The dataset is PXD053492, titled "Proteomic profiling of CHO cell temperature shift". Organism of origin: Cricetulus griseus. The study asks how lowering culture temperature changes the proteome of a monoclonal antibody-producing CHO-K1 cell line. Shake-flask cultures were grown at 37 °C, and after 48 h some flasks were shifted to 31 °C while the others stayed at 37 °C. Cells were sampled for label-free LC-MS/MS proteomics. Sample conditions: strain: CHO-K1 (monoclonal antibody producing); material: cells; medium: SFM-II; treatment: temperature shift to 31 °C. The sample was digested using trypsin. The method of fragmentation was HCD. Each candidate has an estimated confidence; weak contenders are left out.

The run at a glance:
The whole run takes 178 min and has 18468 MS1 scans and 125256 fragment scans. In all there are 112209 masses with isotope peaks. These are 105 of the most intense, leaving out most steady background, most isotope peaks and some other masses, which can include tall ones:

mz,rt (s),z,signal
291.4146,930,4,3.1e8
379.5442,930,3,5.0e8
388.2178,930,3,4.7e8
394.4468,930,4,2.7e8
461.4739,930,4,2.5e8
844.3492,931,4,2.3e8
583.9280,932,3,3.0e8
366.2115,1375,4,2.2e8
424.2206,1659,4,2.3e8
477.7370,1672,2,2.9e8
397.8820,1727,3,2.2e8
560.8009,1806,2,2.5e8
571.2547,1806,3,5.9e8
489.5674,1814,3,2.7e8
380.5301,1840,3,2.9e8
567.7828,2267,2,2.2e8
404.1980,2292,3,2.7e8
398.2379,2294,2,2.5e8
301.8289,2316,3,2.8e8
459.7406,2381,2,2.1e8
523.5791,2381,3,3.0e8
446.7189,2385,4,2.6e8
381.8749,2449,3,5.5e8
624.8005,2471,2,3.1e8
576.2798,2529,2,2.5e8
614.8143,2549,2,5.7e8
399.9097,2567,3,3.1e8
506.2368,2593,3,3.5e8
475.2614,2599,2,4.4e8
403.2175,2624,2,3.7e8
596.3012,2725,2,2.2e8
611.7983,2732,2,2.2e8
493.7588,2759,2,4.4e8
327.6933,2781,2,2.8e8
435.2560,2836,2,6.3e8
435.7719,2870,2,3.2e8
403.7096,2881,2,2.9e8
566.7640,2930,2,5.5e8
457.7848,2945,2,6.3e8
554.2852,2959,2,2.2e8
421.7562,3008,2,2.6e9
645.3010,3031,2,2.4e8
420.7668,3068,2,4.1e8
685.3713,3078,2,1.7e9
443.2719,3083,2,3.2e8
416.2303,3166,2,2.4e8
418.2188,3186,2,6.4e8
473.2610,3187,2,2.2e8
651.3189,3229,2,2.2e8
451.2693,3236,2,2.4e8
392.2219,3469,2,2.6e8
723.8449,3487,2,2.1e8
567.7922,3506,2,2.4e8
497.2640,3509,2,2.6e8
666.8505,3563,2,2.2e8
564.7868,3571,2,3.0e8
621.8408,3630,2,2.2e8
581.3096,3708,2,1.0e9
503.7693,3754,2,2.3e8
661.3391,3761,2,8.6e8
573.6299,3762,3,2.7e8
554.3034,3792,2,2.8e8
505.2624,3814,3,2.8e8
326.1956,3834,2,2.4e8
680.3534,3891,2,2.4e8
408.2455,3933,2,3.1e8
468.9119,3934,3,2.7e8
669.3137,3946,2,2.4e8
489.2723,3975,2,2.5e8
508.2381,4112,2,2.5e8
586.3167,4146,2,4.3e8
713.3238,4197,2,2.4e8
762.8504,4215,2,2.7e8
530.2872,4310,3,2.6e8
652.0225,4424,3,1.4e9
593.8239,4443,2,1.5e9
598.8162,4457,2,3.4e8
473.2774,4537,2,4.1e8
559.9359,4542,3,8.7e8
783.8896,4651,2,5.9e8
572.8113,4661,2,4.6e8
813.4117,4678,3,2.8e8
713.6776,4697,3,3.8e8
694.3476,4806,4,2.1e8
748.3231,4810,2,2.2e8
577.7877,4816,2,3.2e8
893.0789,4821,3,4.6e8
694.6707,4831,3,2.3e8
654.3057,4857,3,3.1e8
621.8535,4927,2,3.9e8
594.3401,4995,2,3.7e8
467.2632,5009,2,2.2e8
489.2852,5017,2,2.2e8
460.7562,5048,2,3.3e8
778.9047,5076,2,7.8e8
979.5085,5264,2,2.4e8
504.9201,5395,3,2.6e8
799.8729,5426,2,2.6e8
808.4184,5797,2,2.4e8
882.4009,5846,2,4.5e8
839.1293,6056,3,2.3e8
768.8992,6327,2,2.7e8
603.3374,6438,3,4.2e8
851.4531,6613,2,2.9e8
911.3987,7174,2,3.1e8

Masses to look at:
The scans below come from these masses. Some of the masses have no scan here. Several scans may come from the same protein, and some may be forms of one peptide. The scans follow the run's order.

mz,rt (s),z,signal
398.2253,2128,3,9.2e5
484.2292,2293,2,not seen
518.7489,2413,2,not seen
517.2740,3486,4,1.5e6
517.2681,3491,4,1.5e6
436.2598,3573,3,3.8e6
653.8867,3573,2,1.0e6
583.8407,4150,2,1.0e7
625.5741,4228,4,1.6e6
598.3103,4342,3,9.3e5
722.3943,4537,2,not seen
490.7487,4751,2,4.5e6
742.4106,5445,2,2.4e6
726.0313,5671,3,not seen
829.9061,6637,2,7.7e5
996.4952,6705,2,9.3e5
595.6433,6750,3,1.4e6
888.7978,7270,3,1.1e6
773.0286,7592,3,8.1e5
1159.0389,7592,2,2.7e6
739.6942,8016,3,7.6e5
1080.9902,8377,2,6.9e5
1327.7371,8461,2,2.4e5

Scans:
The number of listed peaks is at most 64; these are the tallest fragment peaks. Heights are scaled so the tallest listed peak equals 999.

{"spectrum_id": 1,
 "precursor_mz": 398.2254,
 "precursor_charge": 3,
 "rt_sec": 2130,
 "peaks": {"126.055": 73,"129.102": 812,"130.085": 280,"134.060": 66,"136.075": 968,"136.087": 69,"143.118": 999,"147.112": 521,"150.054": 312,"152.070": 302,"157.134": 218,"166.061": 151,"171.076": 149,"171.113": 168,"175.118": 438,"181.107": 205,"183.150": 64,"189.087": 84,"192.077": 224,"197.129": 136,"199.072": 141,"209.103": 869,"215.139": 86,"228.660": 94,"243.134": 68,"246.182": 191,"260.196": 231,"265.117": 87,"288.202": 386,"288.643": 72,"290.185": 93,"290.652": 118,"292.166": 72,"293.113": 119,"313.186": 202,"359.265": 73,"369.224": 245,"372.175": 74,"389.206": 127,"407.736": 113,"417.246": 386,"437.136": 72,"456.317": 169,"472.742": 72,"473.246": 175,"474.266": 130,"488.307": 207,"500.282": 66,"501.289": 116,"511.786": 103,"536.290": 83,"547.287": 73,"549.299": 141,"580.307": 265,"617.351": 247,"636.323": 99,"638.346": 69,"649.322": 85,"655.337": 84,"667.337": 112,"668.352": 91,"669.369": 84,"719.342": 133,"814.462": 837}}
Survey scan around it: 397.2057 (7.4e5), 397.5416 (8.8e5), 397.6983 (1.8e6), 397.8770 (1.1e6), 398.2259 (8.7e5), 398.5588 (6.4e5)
Shortlist:
* GLAHPSSSPVLK (99%)
Peak labels: y(1)-H2O 129.102 | y(1)-NH3 130.085 | a(2) 143.118 | y(1) 147.112 | b(2) 171.113 | y(4)(2+) 228.660 | y(2) 260.196 | y(3) 359.265 | y(8)(2+) 407.736 | y(4) 456.317 | y(10)(2+) 511.786 | b(8)-H2O 719.342 | y(8) 814.462

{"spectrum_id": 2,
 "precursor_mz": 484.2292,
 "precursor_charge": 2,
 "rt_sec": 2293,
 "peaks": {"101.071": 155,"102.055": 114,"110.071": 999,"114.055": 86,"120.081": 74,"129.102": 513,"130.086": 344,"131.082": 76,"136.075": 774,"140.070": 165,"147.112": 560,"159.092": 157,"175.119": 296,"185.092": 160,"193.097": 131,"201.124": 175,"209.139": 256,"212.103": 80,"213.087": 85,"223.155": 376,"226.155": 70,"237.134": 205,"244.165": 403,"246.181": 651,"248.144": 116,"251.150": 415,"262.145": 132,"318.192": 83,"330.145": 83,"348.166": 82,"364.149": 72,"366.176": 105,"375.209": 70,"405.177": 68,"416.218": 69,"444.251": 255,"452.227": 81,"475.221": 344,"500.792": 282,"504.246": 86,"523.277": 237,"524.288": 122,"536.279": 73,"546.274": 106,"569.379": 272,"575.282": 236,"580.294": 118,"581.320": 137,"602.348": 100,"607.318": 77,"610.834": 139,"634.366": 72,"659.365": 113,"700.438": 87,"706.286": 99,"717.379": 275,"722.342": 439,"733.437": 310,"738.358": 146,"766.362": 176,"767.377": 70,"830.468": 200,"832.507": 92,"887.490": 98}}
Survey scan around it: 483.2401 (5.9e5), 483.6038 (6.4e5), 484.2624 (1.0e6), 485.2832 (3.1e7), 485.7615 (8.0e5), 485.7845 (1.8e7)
Shortlist:
* QTYAEMPK (99%)
Peak labels: a(1) 101.071 | imm(E) 102.055 | y(1)-H2O 129.102 | y(1)-NH3 130.086 | imm(Y) 136.075 | y(1) 147.112 | b(2)-H2O 212.103 | b(2)-NH3 213.087 | y(2)-H2O 226.155 | y(2) 244.165 | internal YAE 364.149 | y(3) 375.209 | prec-H2O(2+) 475.221 | y(4) 504.246 | y(5) 575.282 | b(6)-H2O 706.286 | y(6) 738.358

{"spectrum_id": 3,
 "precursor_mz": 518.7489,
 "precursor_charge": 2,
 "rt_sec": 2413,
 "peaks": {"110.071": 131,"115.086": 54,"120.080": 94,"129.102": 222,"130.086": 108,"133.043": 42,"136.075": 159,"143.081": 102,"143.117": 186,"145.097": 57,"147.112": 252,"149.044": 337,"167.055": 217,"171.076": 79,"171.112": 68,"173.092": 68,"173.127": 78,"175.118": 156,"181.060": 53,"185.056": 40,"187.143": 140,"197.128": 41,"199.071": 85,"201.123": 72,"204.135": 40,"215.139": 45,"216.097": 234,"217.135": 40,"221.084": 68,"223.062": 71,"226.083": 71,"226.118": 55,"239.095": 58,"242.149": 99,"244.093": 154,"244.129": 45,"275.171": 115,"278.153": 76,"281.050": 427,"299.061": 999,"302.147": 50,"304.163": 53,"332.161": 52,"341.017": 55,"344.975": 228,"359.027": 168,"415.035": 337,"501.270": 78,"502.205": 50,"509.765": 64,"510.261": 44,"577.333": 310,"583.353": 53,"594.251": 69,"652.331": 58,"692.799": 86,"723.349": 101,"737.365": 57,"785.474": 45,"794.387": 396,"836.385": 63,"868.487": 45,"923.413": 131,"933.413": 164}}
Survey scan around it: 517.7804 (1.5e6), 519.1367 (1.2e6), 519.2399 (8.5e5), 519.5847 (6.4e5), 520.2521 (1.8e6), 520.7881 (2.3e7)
Shortlist: no reliable match

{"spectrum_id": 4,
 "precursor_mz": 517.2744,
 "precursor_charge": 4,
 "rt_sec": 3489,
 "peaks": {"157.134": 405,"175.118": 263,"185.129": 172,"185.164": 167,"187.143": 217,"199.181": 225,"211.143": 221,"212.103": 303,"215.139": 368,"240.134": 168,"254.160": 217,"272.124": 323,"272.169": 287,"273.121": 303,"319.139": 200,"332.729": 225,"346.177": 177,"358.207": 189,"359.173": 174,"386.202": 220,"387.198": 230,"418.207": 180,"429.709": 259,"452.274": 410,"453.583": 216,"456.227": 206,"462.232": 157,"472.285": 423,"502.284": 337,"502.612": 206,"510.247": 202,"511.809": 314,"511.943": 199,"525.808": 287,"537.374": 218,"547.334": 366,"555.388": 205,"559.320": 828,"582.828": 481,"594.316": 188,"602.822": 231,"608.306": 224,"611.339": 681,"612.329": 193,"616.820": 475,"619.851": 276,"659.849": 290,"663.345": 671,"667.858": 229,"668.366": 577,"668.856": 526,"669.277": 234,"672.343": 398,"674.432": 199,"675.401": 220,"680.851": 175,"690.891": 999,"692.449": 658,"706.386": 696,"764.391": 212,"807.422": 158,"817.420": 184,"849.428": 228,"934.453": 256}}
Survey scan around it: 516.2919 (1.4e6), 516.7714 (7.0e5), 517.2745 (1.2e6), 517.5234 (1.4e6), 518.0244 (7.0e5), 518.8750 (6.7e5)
Shortlist:
* QKENADPRPPVQFSSLPR (99%)
Peak labels: y(1) 175.118 | b(2)-NH3 240.134 | y(2)-H2O 254.160 | y(2) 272.169 | b(9)(3+) 346.177 | a(3) 358.207 | b(3) 386.202 | internal VQFS 462.232 | y(4) 472.285 | b(9)-NH3(2+) 510.247 | internal PRPPV 547.334 | y(5) 559.320 | b(11)-NH3(2+) 608.306 | b(11)(2+) 616.820 | b(6)-NH3 669.277 | b(12)-NH3(2+) 672.343 | b(12)(2+) 680.851 | y(12)(2+) 690.891 | y(6) 706.386 | y(7)-NH3 817.420

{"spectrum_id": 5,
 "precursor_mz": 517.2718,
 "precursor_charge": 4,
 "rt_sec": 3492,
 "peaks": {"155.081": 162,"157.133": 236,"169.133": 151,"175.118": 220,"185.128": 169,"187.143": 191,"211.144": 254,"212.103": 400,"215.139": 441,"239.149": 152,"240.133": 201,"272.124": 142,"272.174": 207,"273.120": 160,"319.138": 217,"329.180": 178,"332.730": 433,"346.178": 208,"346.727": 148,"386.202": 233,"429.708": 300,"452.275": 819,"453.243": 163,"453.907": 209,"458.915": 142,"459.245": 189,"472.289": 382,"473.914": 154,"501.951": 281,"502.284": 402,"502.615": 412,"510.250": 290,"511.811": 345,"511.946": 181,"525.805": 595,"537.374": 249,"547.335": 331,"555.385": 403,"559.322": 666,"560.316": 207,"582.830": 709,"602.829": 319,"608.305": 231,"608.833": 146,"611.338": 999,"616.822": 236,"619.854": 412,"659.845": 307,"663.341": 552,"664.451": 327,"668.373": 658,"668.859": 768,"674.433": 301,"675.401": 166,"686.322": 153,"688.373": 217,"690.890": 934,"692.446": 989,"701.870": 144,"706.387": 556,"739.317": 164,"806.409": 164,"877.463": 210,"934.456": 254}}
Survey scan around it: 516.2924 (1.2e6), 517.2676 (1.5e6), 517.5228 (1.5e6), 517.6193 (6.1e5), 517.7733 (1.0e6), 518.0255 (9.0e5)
Same precursor as scan 4 and at about the same time. Shared peaks include that scan's b(9)(3+), b(11)(2+), y(1), y(2), y(4), y(5), y(6) and y(12)(2+).
Shortlist:
* QKENADPRPPVQFSSLPR (99%)
Peak labels: y(1) 175.118 | b(2)-H2O 239.149 | b(2)-NH3 240.133 | y(2) 272.174 | b(9)(3+) 346.178 | b(3) 386.202 | y(4) 472.289 | b(9)-NH3(2+) 510.250 | internal PRPPV 547.335 | y(5) 559.322 | b(11)-NH3(2+) 608.305 | b(11)(2+) 616.822 | b(6) 686.322 | y(6)-H2O 688.373 | y(12)(2+) 690.890 | y(6) 706.387

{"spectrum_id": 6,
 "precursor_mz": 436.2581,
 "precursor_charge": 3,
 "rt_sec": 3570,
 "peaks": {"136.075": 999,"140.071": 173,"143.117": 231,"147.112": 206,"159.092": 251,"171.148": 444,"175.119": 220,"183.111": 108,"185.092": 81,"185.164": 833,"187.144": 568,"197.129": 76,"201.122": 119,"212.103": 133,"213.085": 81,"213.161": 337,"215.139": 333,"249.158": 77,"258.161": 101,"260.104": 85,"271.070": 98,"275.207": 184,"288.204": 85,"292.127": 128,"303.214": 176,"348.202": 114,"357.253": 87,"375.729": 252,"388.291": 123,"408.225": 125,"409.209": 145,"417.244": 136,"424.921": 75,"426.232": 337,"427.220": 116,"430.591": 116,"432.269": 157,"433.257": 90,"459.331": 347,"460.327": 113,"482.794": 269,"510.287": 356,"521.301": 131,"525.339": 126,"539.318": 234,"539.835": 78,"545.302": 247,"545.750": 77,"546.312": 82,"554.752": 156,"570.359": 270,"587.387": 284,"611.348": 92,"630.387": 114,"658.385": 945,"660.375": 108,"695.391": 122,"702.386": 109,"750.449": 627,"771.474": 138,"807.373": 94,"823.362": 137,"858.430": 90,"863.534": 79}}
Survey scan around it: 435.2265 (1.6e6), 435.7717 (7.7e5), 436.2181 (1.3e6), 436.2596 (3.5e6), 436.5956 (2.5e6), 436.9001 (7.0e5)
Shortlist:
* QTLTIYQALKK (90%)
Peak labels: imm(Y) 136.075 | y(1) 147.112 | b(2)-H2O 212.103 | b(2)-NH3 213.085 | y(2) 275.207 | y(6)(2+) 375.729 | y(3) 388.291 | b(4)-H2O 426.232 | b(4)-NH3 427.220 | prec-NH3(3+) 430.591 | y(7)(2+) 432.269 | y(4) 459.331 | y(8)(2+) 482.794 | b(5)-H2O 539.318 | y(5)-NH3 570.359 | y(5) 587.387 | b(6)-H2O 702.386 | y(6) 750.449 | y(7) 863.534
Probable co-eluting peptide: VILQELR (2+, m/z 435.77): y(1) 175.119 | b(2) 213.161 | y(2) 288.204 | y(3) 417.244 | y(4) 545.302 | y(5) 658.385 | y(6) 771.474

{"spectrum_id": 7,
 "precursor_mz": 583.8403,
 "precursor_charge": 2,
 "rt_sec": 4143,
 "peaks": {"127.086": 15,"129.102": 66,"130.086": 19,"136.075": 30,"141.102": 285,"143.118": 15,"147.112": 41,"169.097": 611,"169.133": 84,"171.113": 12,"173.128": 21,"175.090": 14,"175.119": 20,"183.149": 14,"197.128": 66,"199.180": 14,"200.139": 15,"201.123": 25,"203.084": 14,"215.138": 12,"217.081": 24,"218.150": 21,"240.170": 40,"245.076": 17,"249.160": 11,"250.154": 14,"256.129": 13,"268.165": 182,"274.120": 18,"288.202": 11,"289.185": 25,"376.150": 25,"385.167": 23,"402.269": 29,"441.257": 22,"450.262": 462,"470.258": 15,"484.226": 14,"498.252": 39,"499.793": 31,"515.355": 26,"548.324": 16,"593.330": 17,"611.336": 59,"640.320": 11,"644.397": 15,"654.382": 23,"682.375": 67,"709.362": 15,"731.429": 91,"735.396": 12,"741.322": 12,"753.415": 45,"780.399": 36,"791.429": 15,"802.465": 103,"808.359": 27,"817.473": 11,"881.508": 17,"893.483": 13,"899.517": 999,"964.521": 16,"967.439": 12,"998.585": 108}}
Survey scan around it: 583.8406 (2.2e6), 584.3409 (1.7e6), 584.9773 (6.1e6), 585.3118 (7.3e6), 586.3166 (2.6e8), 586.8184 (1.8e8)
Shortlist:
* APVPASELLAAK (99%)
Peak labels: y(1)-H2O 129.102 | y(1)-NH3 130.086 | a(2) 141.102 | y(1) 147.112 | b(2) 169.097 | internal PV-CO 169.133 | internal PV 197.128 | y(2)-H2O 200.139 | y(2)-NH3 201.123 | internal SE 217.081 | y(2) 218.150 | a(3) 240.170 | b(3)-H2O 250.154 | internal PAS 256.129 | b(3) 268.165 | y(3) 289.185 | y(4) 402.269 | y(9)-H2O(2+) 441.257 | y(9)(2+) 450.262 | internal PASEL 498.252 | y(10)(2+) 499.793 | y(5) 515.355 | y(11)(2+) 548.324 | internal PASELL 611.336 | y(6) 644.397 | y(7) 731.429 | y(8) 802.465 | y(9)-H2O 881.508 | y(9) 899.517 | y(10) 998.585

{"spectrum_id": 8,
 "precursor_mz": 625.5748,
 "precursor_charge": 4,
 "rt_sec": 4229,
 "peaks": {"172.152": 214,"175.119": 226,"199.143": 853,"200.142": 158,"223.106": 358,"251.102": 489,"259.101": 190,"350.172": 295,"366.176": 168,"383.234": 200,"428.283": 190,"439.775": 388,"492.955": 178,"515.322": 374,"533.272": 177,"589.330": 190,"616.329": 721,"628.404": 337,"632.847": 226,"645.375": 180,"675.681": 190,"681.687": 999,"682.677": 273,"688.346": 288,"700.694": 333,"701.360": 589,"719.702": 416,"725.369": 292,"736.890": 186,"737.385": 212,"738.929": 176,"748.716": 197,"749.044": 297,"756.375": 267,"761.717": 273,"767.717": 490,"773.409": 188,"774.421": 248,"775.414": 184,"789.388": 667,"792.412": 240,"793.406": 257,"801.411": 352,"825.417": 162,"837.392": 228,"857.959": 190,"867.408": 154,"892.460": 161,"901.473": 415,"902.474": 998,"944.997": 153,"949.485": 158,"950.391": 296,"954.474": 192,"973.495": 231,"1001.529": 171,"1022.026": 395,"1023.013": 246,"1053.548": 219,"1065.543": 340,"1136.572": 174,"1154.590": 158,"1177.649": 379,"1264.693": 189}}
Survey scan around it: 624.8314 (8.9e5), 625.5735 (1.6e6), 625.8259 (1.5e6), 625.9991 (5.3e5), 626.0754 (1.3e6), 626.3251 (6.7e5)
Shortlist:
* VVGSGGPGSSLEAHSPSDLHISPLAK (99%)
Peak labels: b(2) 199.143 | internal GSGG 259.101 | internal DLH 366.176 | y(7)(2+) 383.234 | y(4) 428.283 | y(8)(2+) 439.775 | y(5) 515.322 | y(11)(2+) 589.330 | y(6) 628.404 | y(12)(2+) 632.847 | y(20)(3+) 681.687 | y(21)(3+) 700.694 | y(22)(3+) 719.702 | y(14)(2+) 736.890 | y(14)(2+) M+1 737.385 | y(23)(3+) 748.716 | y(23)(3+) M+1 749.044 | y(24)(3+) 767.717 | y(15)-H2O(2+) 792.412 | y(15)(2+) 801.411 | y(16)(2+) 857.959 | y(17)-H2O(2+) 892.460 | y(17)(2+) 901.473 | y(18)(2+) 944.997 | y(19)(2+) 973.495 | y(20)(2+) 1022.026 | y(11) 1177.649 | y(12) 1264.693

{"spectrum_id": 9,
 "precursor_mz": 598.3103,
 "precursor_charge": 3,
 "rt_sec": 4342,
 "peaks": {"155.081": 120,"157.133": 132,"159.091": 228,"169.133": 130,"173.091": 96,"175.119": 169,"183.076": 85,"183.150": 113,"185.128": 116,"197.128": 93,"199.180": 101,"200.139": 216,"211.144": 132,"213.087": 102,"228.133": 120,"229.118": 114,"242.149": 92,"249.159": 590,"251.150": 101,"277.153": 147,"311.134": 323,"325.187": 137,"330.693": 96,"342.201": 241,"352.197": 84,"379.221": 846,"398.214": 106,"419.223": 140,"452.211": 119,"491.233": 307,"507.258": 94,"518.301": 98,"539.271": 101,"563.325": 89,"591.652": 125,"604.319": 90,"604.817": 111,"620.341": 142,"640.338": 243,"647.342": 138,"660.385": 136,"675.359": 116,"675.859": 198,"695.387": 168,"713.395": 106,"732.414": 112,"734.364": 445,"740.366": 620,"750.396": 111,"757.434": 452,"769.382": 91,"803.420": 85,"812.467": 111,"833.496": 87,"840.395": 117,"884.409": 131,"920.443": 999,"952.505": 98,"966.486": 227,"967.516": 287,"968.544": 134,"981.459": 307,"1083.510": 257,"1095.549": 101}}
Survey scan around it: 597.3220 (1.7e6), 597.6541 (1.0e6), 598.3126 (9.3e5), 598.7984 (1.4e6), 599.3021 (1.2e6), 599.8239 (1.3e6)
Shortlist:
* TIHLTFVPDEEIGGHK (90%)
Peak labels: b(2)-H2O 197.128 | b(3) 352.197 | y(4) 398.214 | y(9)(2+) 491.233 | y(6) 640.338 | b(6)-H2O 695.387 | b(6) 713.395 | y(7) 769.382 | b(7) 812.467 | y(8) 884.409 | y(9) 981.459
Probable co-eluting peptide: NLPLPPPPPPR (2+, m/z 597.85): y(1) 175.119 | b(2) 228.133 | b(3) 325.187 | y(5) 563.325 | y(6) 660.385 | y(7) 757.434

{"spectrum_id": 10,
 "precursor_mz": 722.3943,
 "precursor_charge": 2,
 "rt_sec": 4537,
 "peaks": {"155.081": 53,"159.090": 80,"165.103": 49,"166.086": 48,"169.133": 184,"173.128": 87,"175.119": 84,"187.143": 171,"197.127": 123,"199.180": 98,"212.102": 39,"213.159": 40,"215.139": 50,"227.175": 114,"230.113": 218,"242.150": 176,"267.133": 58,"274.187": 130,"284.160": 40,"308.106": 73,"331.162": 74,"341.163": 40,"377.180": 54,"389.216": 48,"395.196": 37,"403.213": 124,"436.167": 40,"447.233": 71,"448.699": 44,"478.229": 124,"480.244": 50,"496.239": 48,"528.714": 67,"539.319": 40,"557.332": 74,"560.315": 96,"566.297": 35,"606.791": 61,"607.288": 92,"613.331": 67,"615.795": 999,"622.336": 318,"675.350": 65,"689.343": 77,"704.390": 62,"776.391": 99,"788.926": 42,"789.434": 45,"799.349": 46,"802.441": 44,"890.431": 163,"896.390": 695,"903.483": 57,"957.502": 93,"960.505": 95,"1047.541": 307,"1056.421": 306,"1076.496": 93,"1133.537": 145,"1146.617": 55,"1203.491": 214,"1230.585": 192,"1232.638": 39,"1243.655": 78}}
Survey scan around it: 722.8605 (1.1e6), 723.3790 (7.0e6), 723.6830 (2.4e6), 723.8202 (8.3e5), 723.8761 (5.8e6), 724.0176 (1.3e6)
Shortlist:
* SLPVSGTLEQVASR (99%)
Peak labels: a(2) 173.128 | y(1) 175.119 | y(5) 560.315 | y(12)-H2O(2+) 613.331 | y(12)(2+) 622.336 | y(7) 802.441 | y(8) 903.483 | y(9) 960.505 | y(10) 1047.541 | y(11) 1146.617 | y(12) 1243.655
Probable co-eluting peptide: GAIFC(cam)PSC(cam)YDVR (2+, m/z 722.82): b(3) 242.150 | y(2) 274.187 | b(4) 389.216 | y(7) 896.390 | b(9) 1056.421 | y(9) 1203.491

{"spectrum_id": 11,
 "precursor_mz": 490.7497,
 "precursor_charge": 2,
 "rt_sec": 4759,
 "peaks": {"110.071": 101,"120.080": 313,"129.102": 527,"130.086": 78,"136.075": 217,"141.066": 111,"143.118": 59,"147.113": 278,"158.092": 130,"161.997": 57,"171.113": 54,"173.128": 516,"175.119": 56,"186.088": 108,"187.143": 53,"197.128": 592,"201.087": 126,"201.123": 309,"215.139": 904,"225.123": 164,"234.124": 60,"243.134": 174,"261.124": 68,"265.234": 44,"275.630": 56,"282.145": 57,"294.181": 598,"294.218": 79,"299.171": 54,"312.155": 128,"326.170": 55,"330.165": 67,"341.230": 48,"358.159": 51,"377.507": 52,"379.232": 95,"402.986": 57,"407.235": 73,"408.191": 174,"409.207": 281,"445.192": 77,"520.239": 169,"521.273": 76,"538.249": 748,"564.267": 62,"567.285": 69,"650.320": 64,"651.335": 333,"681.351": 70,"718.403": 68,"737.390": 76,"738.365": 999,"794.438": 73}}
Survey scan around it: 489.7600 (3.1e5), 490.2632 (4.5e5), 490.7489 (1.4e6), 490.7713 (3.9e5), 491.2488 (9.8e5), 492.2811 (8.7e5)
Shortlist:
* ELSLEDFK (99%)
Peak labels: imm(F) 120.080 | y(1)-H2O 129.102 | y(1)-NH3 130.086 | y(1) 147.113 | internal LS-CO 173.128 | internal LS 201.123 | a(2) 215.139 | b(2)-H2O 225.123 | b(2) 243.134 | y(2) 294.181 | b(3)-H2O 312.155 | y(5)(2+) 326.170 | b(3) 330.165 | internal LED 358.159 | y(3) 409.207 | internal SLED 445.192 | y(4)-H2O 520.239 | y(4) 538.249 | y(5) 651.335 | y(6) 738.365

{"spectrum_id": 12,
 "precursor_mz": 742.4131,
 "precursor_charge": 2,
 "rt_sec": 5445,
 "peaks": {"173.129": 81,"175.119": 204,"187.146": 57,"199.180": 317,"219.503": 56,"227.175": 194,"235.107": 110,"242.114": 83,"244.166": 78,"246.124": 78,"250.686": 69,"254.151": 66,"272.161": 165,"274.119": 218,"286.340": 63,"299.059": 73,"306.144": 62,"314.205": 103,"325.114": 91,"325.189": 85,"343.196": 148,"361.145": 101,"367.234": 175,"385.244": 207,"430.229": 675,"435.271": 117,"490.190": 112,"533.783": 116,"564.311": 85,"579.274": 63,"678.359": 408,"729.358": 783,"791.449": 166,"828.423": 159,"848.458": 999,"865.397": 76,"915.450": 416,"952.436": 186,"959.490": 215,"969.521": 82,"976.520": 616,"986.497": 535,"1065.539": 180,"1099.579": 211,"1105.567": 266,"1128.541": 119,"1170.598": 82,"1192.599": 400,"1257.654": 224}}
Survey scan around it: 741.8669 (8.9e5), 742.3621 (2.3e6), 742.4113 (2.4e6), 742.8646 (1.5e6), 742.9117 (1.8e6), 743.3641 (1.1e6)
Shortlist:
* LISALASVPAMPGEK (99%)
Peak labels: a(2) 199.180 | b(2) 227.175 | internal ISA-H2O 254.151 | internal ISA 272.161 | b(3) 314.205 | internal SALA 343.196 | b(4)-H2O 367.234 | b(4) 385.244 | y(4) 430.229 | y(7) 729.358 | y(8) 828.423 | y(9) 915.450 | y(10) 986.497 | y(11) 1099.579 | y(13) 1257.654
Probable co-eluting peptide: GSFSEQGINEFLR (2+, m/z 742.36): y(1) 175.119 | y(3) 435.271 | y(4) 564.311 | y(5) 678.359 | y(7) 848.458 | y(8) 976.520 | y(9) 1105.567 | y(10) 1192.599

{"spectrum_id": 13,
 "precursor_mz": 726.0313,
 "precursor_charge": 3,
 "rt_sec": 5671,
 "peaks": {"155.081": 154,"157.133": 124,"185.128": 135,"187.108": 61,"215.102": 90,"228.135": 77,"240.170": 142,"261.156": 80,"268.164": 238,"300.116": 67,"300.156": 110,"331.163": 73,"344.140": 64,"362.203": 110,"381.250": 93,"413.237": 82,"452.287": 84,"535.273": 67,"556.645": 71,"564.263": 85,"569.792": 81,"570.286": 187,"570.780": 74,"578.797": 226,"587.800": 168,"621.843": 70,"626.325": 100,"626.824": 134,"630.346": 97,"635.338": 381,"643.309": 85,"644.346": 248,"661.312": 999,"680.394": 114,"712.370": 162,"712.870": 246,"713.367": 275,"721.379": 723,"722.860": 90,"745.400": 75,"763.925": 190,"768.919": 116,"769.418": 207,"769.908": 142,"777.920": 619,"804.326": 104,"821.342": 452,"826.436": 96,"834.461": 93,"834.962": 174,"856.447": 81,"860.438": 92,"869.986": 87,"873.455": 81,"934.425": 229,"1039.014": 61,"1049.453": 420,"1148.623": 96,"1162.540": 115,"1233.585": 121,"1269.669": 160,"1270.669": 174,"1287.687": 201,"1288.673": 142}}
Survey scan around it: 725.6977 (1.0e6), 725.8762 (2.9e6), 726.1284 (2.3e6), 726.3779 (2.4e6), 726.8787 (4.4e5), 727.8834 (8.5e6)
Shortlist:
* VSITEAMHRNLVDNITGQR plus a sodium ion in place of a proton (+21.982 Da), site not determined (35%)
* anything else (65%)
Peak labels: b(2) 187.108 | b(10)(2+) 570.286 | b(11)(2+) 626.824 | y(12)(2+) 722.860 | y(18)(2+) 1039.014

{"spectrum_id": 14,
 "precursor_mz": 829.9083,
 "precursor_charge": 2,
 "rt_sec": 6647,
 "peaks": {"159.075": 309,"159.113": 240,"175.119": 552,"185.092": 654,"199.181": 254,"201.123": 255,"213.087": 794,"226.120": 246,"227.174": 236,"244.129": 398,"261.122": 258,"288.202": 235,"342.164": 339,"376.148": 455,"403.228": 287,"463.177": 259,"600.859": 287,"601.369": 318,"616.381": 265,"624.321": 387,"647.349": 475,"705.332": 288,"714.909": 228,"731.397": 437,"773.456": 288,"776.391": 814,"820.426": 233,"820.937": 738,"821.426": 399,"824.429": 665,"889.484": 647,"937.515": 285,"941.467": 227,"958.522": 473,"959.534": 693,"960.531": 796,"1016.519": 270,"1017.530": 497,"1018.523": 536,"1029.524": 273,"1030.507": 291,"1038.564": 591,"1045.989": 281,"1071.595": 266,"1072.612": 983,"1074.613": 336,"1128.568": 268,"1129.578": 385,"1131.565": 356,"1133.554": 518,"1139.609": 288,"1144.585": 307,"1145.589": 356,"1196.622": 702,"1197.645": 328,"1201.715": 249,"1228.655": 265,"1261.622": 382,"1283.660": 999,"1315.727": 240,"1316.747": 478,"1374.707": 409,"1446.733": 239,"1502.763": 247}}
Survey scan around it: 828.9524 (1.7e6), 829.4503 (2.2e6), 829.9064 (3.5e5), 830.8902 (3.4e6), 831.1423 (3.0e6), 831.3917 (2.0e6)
Shortlist:
* DPYSGTTISLFQAMK (99%)
Peak labels: a(2) 185.092 | b(2) 213.087 | y(2)-NH3 261.122 | b(3) 376.148 | b(4) 463.177 | y(5) 624.321 | y(7) 824.429 | y(8) 937.515 | y(9) 1038.564 | y(10) 1139.609 | y(11) 1196.622 | y(12) 1283.660 | y(13) 1446.733

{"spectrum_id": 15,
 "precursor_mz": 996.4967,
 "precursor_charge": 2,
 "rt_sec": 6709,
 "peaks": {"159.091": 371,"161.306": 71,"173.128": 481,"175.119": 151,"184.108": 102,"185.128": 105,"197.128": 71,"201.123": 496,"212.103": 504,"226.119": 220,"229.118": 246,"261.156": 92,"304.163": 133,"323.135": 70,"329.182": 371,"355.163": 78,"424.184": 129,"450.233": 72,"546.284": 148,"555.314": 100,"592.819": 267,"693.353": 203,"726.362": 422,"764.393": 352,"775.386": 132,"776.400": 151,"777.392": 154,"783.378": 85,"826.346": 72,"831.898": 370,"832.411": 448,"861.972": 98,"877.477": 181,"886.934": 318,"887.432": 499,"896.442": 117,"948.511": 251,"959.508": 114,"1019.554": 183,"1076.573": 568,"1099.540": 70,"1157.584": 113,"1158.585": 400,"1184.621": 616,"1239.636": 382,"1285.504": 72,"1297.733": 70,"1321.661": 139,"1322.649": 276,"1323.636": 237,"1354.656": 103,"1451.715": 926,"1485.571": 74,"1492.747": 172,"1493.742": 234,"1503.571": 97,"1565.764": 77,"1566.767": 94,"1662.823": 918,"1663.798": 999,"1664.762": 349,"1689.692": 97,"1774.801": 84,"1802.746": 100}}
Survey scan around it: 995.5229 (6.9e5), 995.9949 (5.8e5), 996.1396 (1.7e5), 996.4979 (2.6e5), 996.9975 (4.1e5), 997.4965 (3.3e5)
Shortlist:
* TVQPNPDYGAAIAFLEER picked at isotope +1 (98%)
Peak labels: a(2) 173.128 | y(1) 175.119 | internal PN-CO 184.108 | internal AI 185.128 | b(2) 201.123 | internal PN 212.103 | internal QP 226.119 | y(2) 304.163 | b(3) 329.182 | internal PNPD 424.184 | y(4) 546.284 | y(5) 693.353 | y(13)(2+) 726.362 | y(6) 764.393 | y(14)(2+) 783.378 | y(15)(2+) 831.898 | y(7) 877.477 | y(16)-H2O(2+) 886.934 | y(16)-NH3(2+) 887.432 | y(8) 948.511 | y(9) 1019.554 | y(10) 1076.573 | y(11) 1239.636 | y(12) 1354.656 | y(13) 1451.715 | y(14) 1565.764 | y(14) M+1 1566.767 | y(15) 1662.823

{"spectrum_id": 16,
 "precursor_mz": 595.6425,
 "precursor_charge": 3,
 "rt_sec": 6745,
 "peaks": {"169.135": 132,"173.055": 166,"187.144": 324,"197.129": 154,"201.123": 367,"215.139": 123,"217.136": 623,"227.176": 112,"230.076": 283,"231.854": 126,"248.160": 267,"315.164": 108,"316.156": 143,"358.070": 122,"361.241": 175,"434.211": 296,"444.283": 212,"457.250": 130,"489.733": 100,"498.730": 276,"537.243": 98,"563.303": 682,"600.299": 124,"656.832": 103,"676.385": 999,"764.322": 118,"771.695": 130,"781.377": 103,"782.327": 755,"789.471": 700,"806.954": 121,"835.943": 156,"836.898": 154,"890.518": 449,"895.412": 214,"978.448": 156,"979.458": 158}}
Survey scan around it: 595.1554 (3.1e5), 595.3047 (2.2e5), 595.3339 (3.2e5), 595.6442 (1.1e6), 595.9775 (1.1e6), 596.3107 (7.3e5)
Shortlist:
* N(deam)GGLGHMNITLLSDLTK (85%)
* anything else (15%)
Peak labels: b(2) 173.055 | internal IT-CO 187.144 | internal IT-H2O 197.129 | internal LS 201.123 | internal IT 215.139 | internal LL 227.176 | b(3) 230.076 | y(2) 248.160 | y(3) 361.241 | b(10)-H2O(2+) 489.733 | b(10)(2+) 498.730 | b(6) 537.243 | y(5) 563.303 | y(6) 676.385 | b(8)-H2O 764.322 | b(8) 782.327 | y(7) 789.471 | y(15)(2+) 806.954 | y(8) 890.518 | b(9) 895.412 | b(10)-H2O 978.448 | b(10)-H2O M+1 979.458

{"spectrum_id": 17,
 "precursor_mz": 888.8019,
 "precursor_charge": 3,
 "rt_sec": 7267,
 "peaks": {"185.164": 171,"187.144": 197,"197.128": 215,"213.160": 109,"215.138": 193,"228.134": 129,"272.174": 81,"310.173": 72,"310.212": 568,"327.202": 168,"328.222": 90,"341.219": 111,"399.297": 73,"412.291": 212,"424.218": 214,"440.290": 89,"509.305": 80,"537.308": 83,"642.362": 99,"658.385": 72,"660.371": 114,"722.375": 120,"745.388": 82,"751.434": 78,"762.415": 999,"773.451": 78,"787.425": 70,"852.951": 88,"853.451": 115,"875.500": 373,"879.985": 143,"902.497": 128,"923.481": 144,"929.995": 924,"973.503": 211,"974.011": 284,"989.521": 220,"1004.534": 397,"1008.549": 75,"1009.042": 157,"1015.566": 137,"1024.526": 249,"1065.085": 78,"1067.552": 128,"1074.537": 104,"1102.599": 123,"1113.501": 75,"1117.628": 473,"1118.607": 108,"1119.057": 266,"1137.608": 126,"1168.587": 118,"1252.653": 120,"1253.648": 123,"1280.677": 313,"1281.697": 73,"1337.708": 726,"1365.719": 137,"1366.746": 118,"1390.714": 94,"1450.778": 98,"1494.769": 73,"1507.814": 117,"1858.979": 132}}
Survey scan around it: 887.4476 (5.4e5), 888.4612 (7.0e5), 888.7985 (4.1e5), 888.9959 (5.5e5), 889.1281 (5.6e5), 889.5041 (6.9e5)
Shortlist: no reliable match
Part of the spectrum fits: VGLGLGYLELPQINYK (2+, m/z 889.00): b(4) 327.202 | y(3) 424.218 | b(5) 440.290 | b(7) 660.371 | y(6) 762.415 | b(8) 773.451 | y(7) 875.500 | b(9) 902.497 | y(8) 1004.534 | y(9) 1117.628 | y(11) 1337.708 | y(13) 1507.814

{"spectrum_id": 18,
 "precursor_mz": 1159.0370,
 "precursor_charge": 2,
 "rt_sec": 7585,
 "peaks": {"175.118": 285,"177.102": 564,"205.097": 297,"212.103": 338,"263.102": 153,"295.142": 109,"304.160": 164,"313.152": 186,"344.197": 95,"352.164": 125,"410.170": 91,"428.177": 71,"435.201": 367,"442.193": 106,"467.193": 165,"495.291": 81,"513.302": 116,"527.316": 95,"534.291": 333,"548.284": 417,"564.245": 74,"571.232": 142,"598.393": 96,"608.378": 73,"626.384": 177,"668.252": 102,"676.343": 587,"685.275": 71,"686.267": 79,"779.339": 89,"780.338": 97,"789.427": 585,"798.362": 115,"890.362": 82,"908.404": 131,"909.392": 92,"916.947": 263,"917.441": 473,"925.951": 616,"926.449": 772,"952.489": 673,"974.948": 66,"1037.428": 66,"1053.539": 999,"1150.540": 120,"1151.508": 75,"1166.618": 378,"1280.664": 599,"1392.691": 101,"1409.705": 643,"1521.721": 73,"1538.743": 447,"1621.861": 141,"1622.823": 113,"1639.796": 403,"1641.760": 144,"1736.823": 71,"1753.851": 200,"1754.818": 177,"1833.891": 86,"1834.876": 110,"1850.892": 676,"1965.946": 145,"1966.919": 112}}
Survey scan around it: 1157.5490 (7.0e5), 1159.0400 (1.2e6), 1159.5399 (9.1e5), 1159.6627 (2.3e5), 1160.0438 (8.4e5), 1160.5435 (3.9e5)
Shortlist:
* GFFDPNTEENLTYLQLMER (99%)
Peak labels: y(1) 175.118 | a(2) 177.102 | b(2) 205.097 | internal PN 212.103 | internal FD 263.102 | internal FF 295.142 | y(2) 304.160 | internal PNT 313.152 | b(3) 352.164 | internal FFD 410.170 | internal DPNT 428.177 | y(3) 435.201 | internal PNTE 442.193 | b(4) 467.193 | y(4) 548.284 | b(5) 564.245 | internal PNTEE 571.232 | y(5) 676.343 | internal PNTEEN 685.275 | b(7) 779.339 | y(6) 789.427 | b(8)-H2O 890.362 | y(15)-H2O(2+) 916.947 | y(15)-NH3(2+) 917.441 | y(15)(2+) 925.951 | y(15)(2+) M+1 926.449 | y(7) 952.489 | y(16)-NH3(2+) 974.948 | b(9) 1037.428 | y(8) 1053.539 | prec-NH3(2+) 1150.540 | y(9) 1166.618 | y(10) 1280.664 | y(11)-NH3 1392.691 | y(11) 1409.705 | y(12)-NH3 1521.721 | y(12) 1538.743 | y(13) 1639.796 | y(14)-NH3 1736.823 | y(14) 1753.851 | y(15) 1850.892

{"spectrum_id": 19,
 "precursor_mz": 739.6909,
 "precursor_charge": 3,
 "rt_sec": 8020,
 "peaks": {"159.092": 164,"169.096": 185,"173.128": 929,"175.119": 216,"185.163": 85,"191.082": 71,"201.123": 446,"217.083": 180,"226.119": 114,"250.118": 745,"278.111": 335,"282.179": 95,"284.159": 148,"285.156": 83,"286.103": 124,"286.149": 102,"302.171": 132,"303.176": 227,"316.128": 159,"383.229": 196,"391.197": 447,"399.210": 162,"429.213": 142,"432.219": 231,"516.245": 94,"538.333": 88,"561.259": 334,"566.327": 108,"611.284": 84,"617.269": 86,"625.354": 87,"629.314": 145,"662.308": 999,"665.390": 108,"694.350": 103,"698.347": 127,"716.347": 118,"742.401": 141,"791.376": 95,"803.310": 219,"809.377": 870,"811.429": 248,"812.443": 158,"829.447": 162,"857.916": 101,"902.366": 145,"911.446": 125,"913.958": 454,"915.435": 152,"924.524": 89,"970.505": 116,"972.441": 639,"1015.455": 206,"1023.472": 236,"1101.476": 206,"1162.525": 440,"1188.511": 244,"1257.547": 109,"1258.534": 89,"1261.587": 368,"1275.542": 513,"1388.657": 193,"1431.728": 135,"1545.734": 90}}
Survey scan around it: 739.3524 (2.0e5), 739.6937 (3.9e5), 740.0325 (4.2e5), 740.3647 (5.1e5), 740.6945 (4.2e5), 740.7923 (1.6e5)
Shortlist:
* TVTVWELISSEYFTEEQR (99%)
Peak labels: imm(W) 159.092 | a(2) 173.128 | y(1) 175.119 | b(2) 201.123 | internal SE 217.083 | b(3)-H2O 284.159 | y(2)-NH3 286.149 | b(3) 302.171 | y(2) 303.176 | internal WE 316.128 | b(4)-H2O 383.229 | internal WEL 429.213 | y(3) 432.219 | internal TVWE 516.245 | y(4) 561.259 | y(5) 662.308 | b(6)-H2O 698.347 | y(6)-H2O 791.376 | y(6) 809.377 | b(7)-H2O 811.429 | b(7) 829.447 | b(8)-H2O 924.524 | y(7) 972.441 | y(8) 1101.476 | y(9) 1188.511 | y(10)-H2O 1257.547 | y(10)-NH3 1258.534 | y(10) 1275.542

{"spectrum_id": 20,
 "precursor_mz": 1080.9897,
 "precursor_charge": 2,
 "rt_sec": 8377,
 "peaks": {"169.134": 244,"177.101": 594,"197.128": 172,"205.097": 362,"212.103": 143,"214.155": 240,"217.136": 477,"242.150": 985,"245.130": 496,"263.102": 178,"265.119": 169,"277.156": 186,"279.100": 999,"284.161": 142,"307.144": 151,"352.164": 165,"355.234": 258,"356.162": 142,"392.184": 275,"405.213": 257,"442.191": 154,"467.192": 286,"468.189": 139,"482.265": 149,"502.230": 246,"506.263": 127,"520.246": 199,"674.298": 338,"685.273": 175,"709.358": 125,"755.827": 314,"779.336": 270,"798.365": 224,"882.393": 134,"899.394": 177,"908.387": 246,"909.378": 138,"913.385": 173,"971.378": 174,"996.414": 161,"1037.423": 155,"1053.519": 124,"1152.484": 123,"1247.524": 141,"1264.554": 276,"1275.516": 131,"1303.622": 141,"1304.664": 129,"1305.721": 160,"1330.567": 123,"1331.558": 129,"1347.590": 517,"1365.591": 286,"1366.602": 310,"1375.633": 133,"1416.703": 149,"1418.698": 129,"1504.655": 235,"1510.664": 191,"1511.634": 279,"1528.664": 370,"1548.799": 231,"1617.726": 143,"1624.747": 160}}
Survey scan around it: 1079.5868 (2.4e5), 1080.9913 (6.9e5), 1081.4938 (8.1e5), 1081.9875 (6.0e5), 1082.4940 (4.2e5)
Compared with scan 18, the neutral mass is about 156.09 Da lighter. Shared peaks include scan 18's b(2), b(3), b(4), b(7) and b(9). Shifted by that mass: scan 18's y(3) to 279.100 (y(2) here), y(4) to 392.184 (y(3) here), y(5) to 520.246 (y(4) here).
Shortlist:
* GFFDPNTEENLTYLQLME (99%)
Peak labels: a(2) 177.101 | b(2) 205.097 | y(2) 279.100 | b(3) 352.164 | internal LQL 355.234 | y(3) 392.184 | internal YLQ 405.213 | internal PNTE 442.191 | b(4) 467.192 | y(4)-H2O 502.230 | internal TYLQ 506.263 | y(4) 520.246 | b(7) 779.336 | b(8) 908.387 | b(9) 1037.423 | b(11)-NH3 1247.524 | b(11) 1264.554 | b(12)-H2O 1347.590 | b(12) 1365.591 | b(12) M+1 1366.602 | b(13)-H2O 1510.664 | b(13)-NH3 1511.634 | b(13) 1528.664 | b(14)-NH3 1624.747

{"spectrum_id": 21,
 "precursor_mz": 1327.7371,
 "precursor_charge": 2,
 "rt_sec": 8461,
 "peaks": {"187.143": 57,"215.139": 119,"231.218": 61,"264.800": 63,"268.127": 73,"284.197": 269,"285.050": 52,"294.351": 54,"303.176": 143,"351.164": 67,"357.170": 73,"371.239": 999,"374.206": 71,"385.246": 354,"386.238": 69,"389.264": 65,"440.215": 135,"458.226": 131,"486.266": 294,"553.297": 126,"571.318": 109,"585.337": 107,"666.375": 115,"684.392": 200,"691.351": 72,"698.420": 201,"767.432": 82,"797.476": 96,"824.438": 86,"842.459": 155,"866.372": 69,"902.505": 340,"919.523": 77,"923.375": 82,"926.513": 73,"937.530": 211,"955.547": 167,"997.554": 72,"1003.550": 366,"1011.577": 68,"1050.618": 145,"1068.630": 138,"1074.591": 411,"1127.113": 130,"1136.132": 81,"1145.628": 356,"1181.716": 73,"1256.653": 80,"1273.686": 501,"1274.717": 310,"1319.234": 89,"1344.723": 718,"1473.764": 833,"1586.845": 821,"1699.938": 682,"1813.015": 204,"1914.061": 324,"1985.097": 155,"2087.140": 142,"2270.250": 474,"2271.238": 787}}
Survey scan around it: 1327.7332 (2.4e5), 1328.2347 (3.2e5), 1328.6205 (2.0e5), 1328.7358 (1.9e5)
Shortlist:
* GLLTPSTATLLLEAQAATGFLVDPVR (99%)
Peak labels: internal LT-CO 187.143 | internal LT 215.139 | b(3) 284.197 | y(3) 371.239 | b(4) 385.246 | internal PSTAT 458.226 | y(4) 486.266 | y(5) 585.337 | y(6) 698.420 | b(9)-H2O 824.438 | b(9) 842.459 | y(8) 902.505 | b(10)-H2O 937.530 | b(10) 955.547 | y(9) 1003.550 | b(11)-H2O 1050.618 | b(11) 1068.630 | y(10) 1074.591 | y(22)-NH3(2+) 1127.113 | y(11) 1145.628 | b(12) 1181.716 | y(12)-NH3 1256.653 | y(12) 1273.686 | prec-NH3(2+) 1319.234 | y(13) 1344.723 | y(14) 1473.764 | y(15) 1586.845 | y(16) 1699.938 | y(17) 1813.015 | y(18) 1914.061 | y(19) 1985.097 | y(22) 2270.250 | y(22) M+1 2271.238

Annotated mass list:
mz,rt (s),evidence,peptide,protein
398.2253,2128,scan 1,GLAHPSSSPVLK,Wiz
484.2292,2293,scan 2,QTYAEMPK,Itpa
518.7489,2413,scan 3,unknown,-
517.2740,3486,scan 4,QKENADPRPPVQFSSLPR,DNA-damage inducible protein 2 (A0A8C2QPC3)
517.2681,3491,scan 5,QKENADPRPPVQFSSLPR,DNA-damage inducible protein 2 (A0A8C2QPC3)
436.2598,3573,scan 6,QTLTIYQALKK,Plectin (A0A8C2MMF7)
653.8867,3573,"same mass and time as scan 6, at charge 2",QTLTIYQALKK,Plectin (A0A8C2MMF7)
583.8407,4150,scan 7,APVPASELLAAK,Plectin (A0A8C2MMF7)
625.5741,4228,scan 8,VVGSGGPGSSLEAHSPSDLHISPLAK,Wiz
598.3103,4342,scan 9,TIHLTFVPDEEIGGHK,N-acyl-aliphatic-L-amino acid amidohydrolase (A0A9J7FXR7)
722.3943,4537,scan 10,SLPVSGTLEQVASR,Wiz
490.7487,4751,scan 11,ELSLEDFK,Prdx3
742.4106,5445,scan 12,LISALASVPAMPGEK,N-acyl-aliphatic-L-amino acid amidohydrolase (A0A9J7FXR7)
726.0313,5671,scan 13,VSITEAMHRNLVDNITGQR with a sodium ion in place of a proton (+21.982 Da); the site is not settled (only a guess),"Plectin (A0A8C2MMF7), if the peptide is right"
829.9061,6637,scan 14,DPYSGTTISLFQAMK,Plectin (A0A8C2MMF7)
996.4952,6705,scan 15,TVQPNPDYGAAIAFLEER picked at isotope +1,N-acyl-aliphatic-L-amino acid amidohydrolase (A0A9J7FXR7)
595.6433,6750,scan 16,N(deam)GGLGHMNITLLSDLTK,Prdx3
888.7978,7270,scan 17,unknown,-
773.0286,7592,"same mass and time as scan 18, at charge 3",GFFDPNTEENLTYLQLMER,Plectin (A0A8C2MMF7)
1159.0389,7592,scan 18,GFFDPNTEENLTYLQLMER,Plectin (A0A8C2MMF7)
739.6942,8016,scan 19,TVTVWELISSEYFTEEQR,Plectin (A0A8C2MMF7)
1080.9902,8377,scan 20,GFFDPNTEENLTYLQLME,Plectin (A0A8C2MMF7)
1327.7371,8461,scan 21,GLLTPSTATLLLEAQAATGFLVDPVR,Plectin (A0A8C2MMF7)

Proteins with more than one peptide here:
- Scans 1, 8 and 10: 3 peptides of Protein Wiz (Wiz, A0A9J7G5M5). These scans cover residues 929-942, 1074-1085 and 1341-1366 of its 1879 residues.
- Scans 6, 7, 14, 18, 19, 20 and 21: 7 peptides of Plectin (LOC113834516, A0A8C2MMF7). These scans cover residues 3395-3412, 3455-3466, 3523-3548, 3583-3597, 3847-3857 and 4234-4252 of its 4692 residues. Scan 13 may belong here too.
- Scans 9, 12 and 15: 3 peptides of N-acyl-aliphatic-L-amino acid amidohydrolase (LOC100765707, A0A9J7FXR7). These scans cover residues 24-41, 143-158 and 399-413 of its 413 residues.
- Scans 11 and 16: 2 peptides of Thioredoxin-dependent peroxide reductase, mitochondrial (Prdx3, G3H7R4). These scans cover residues 85-92 and 151-167 of its 257 residues.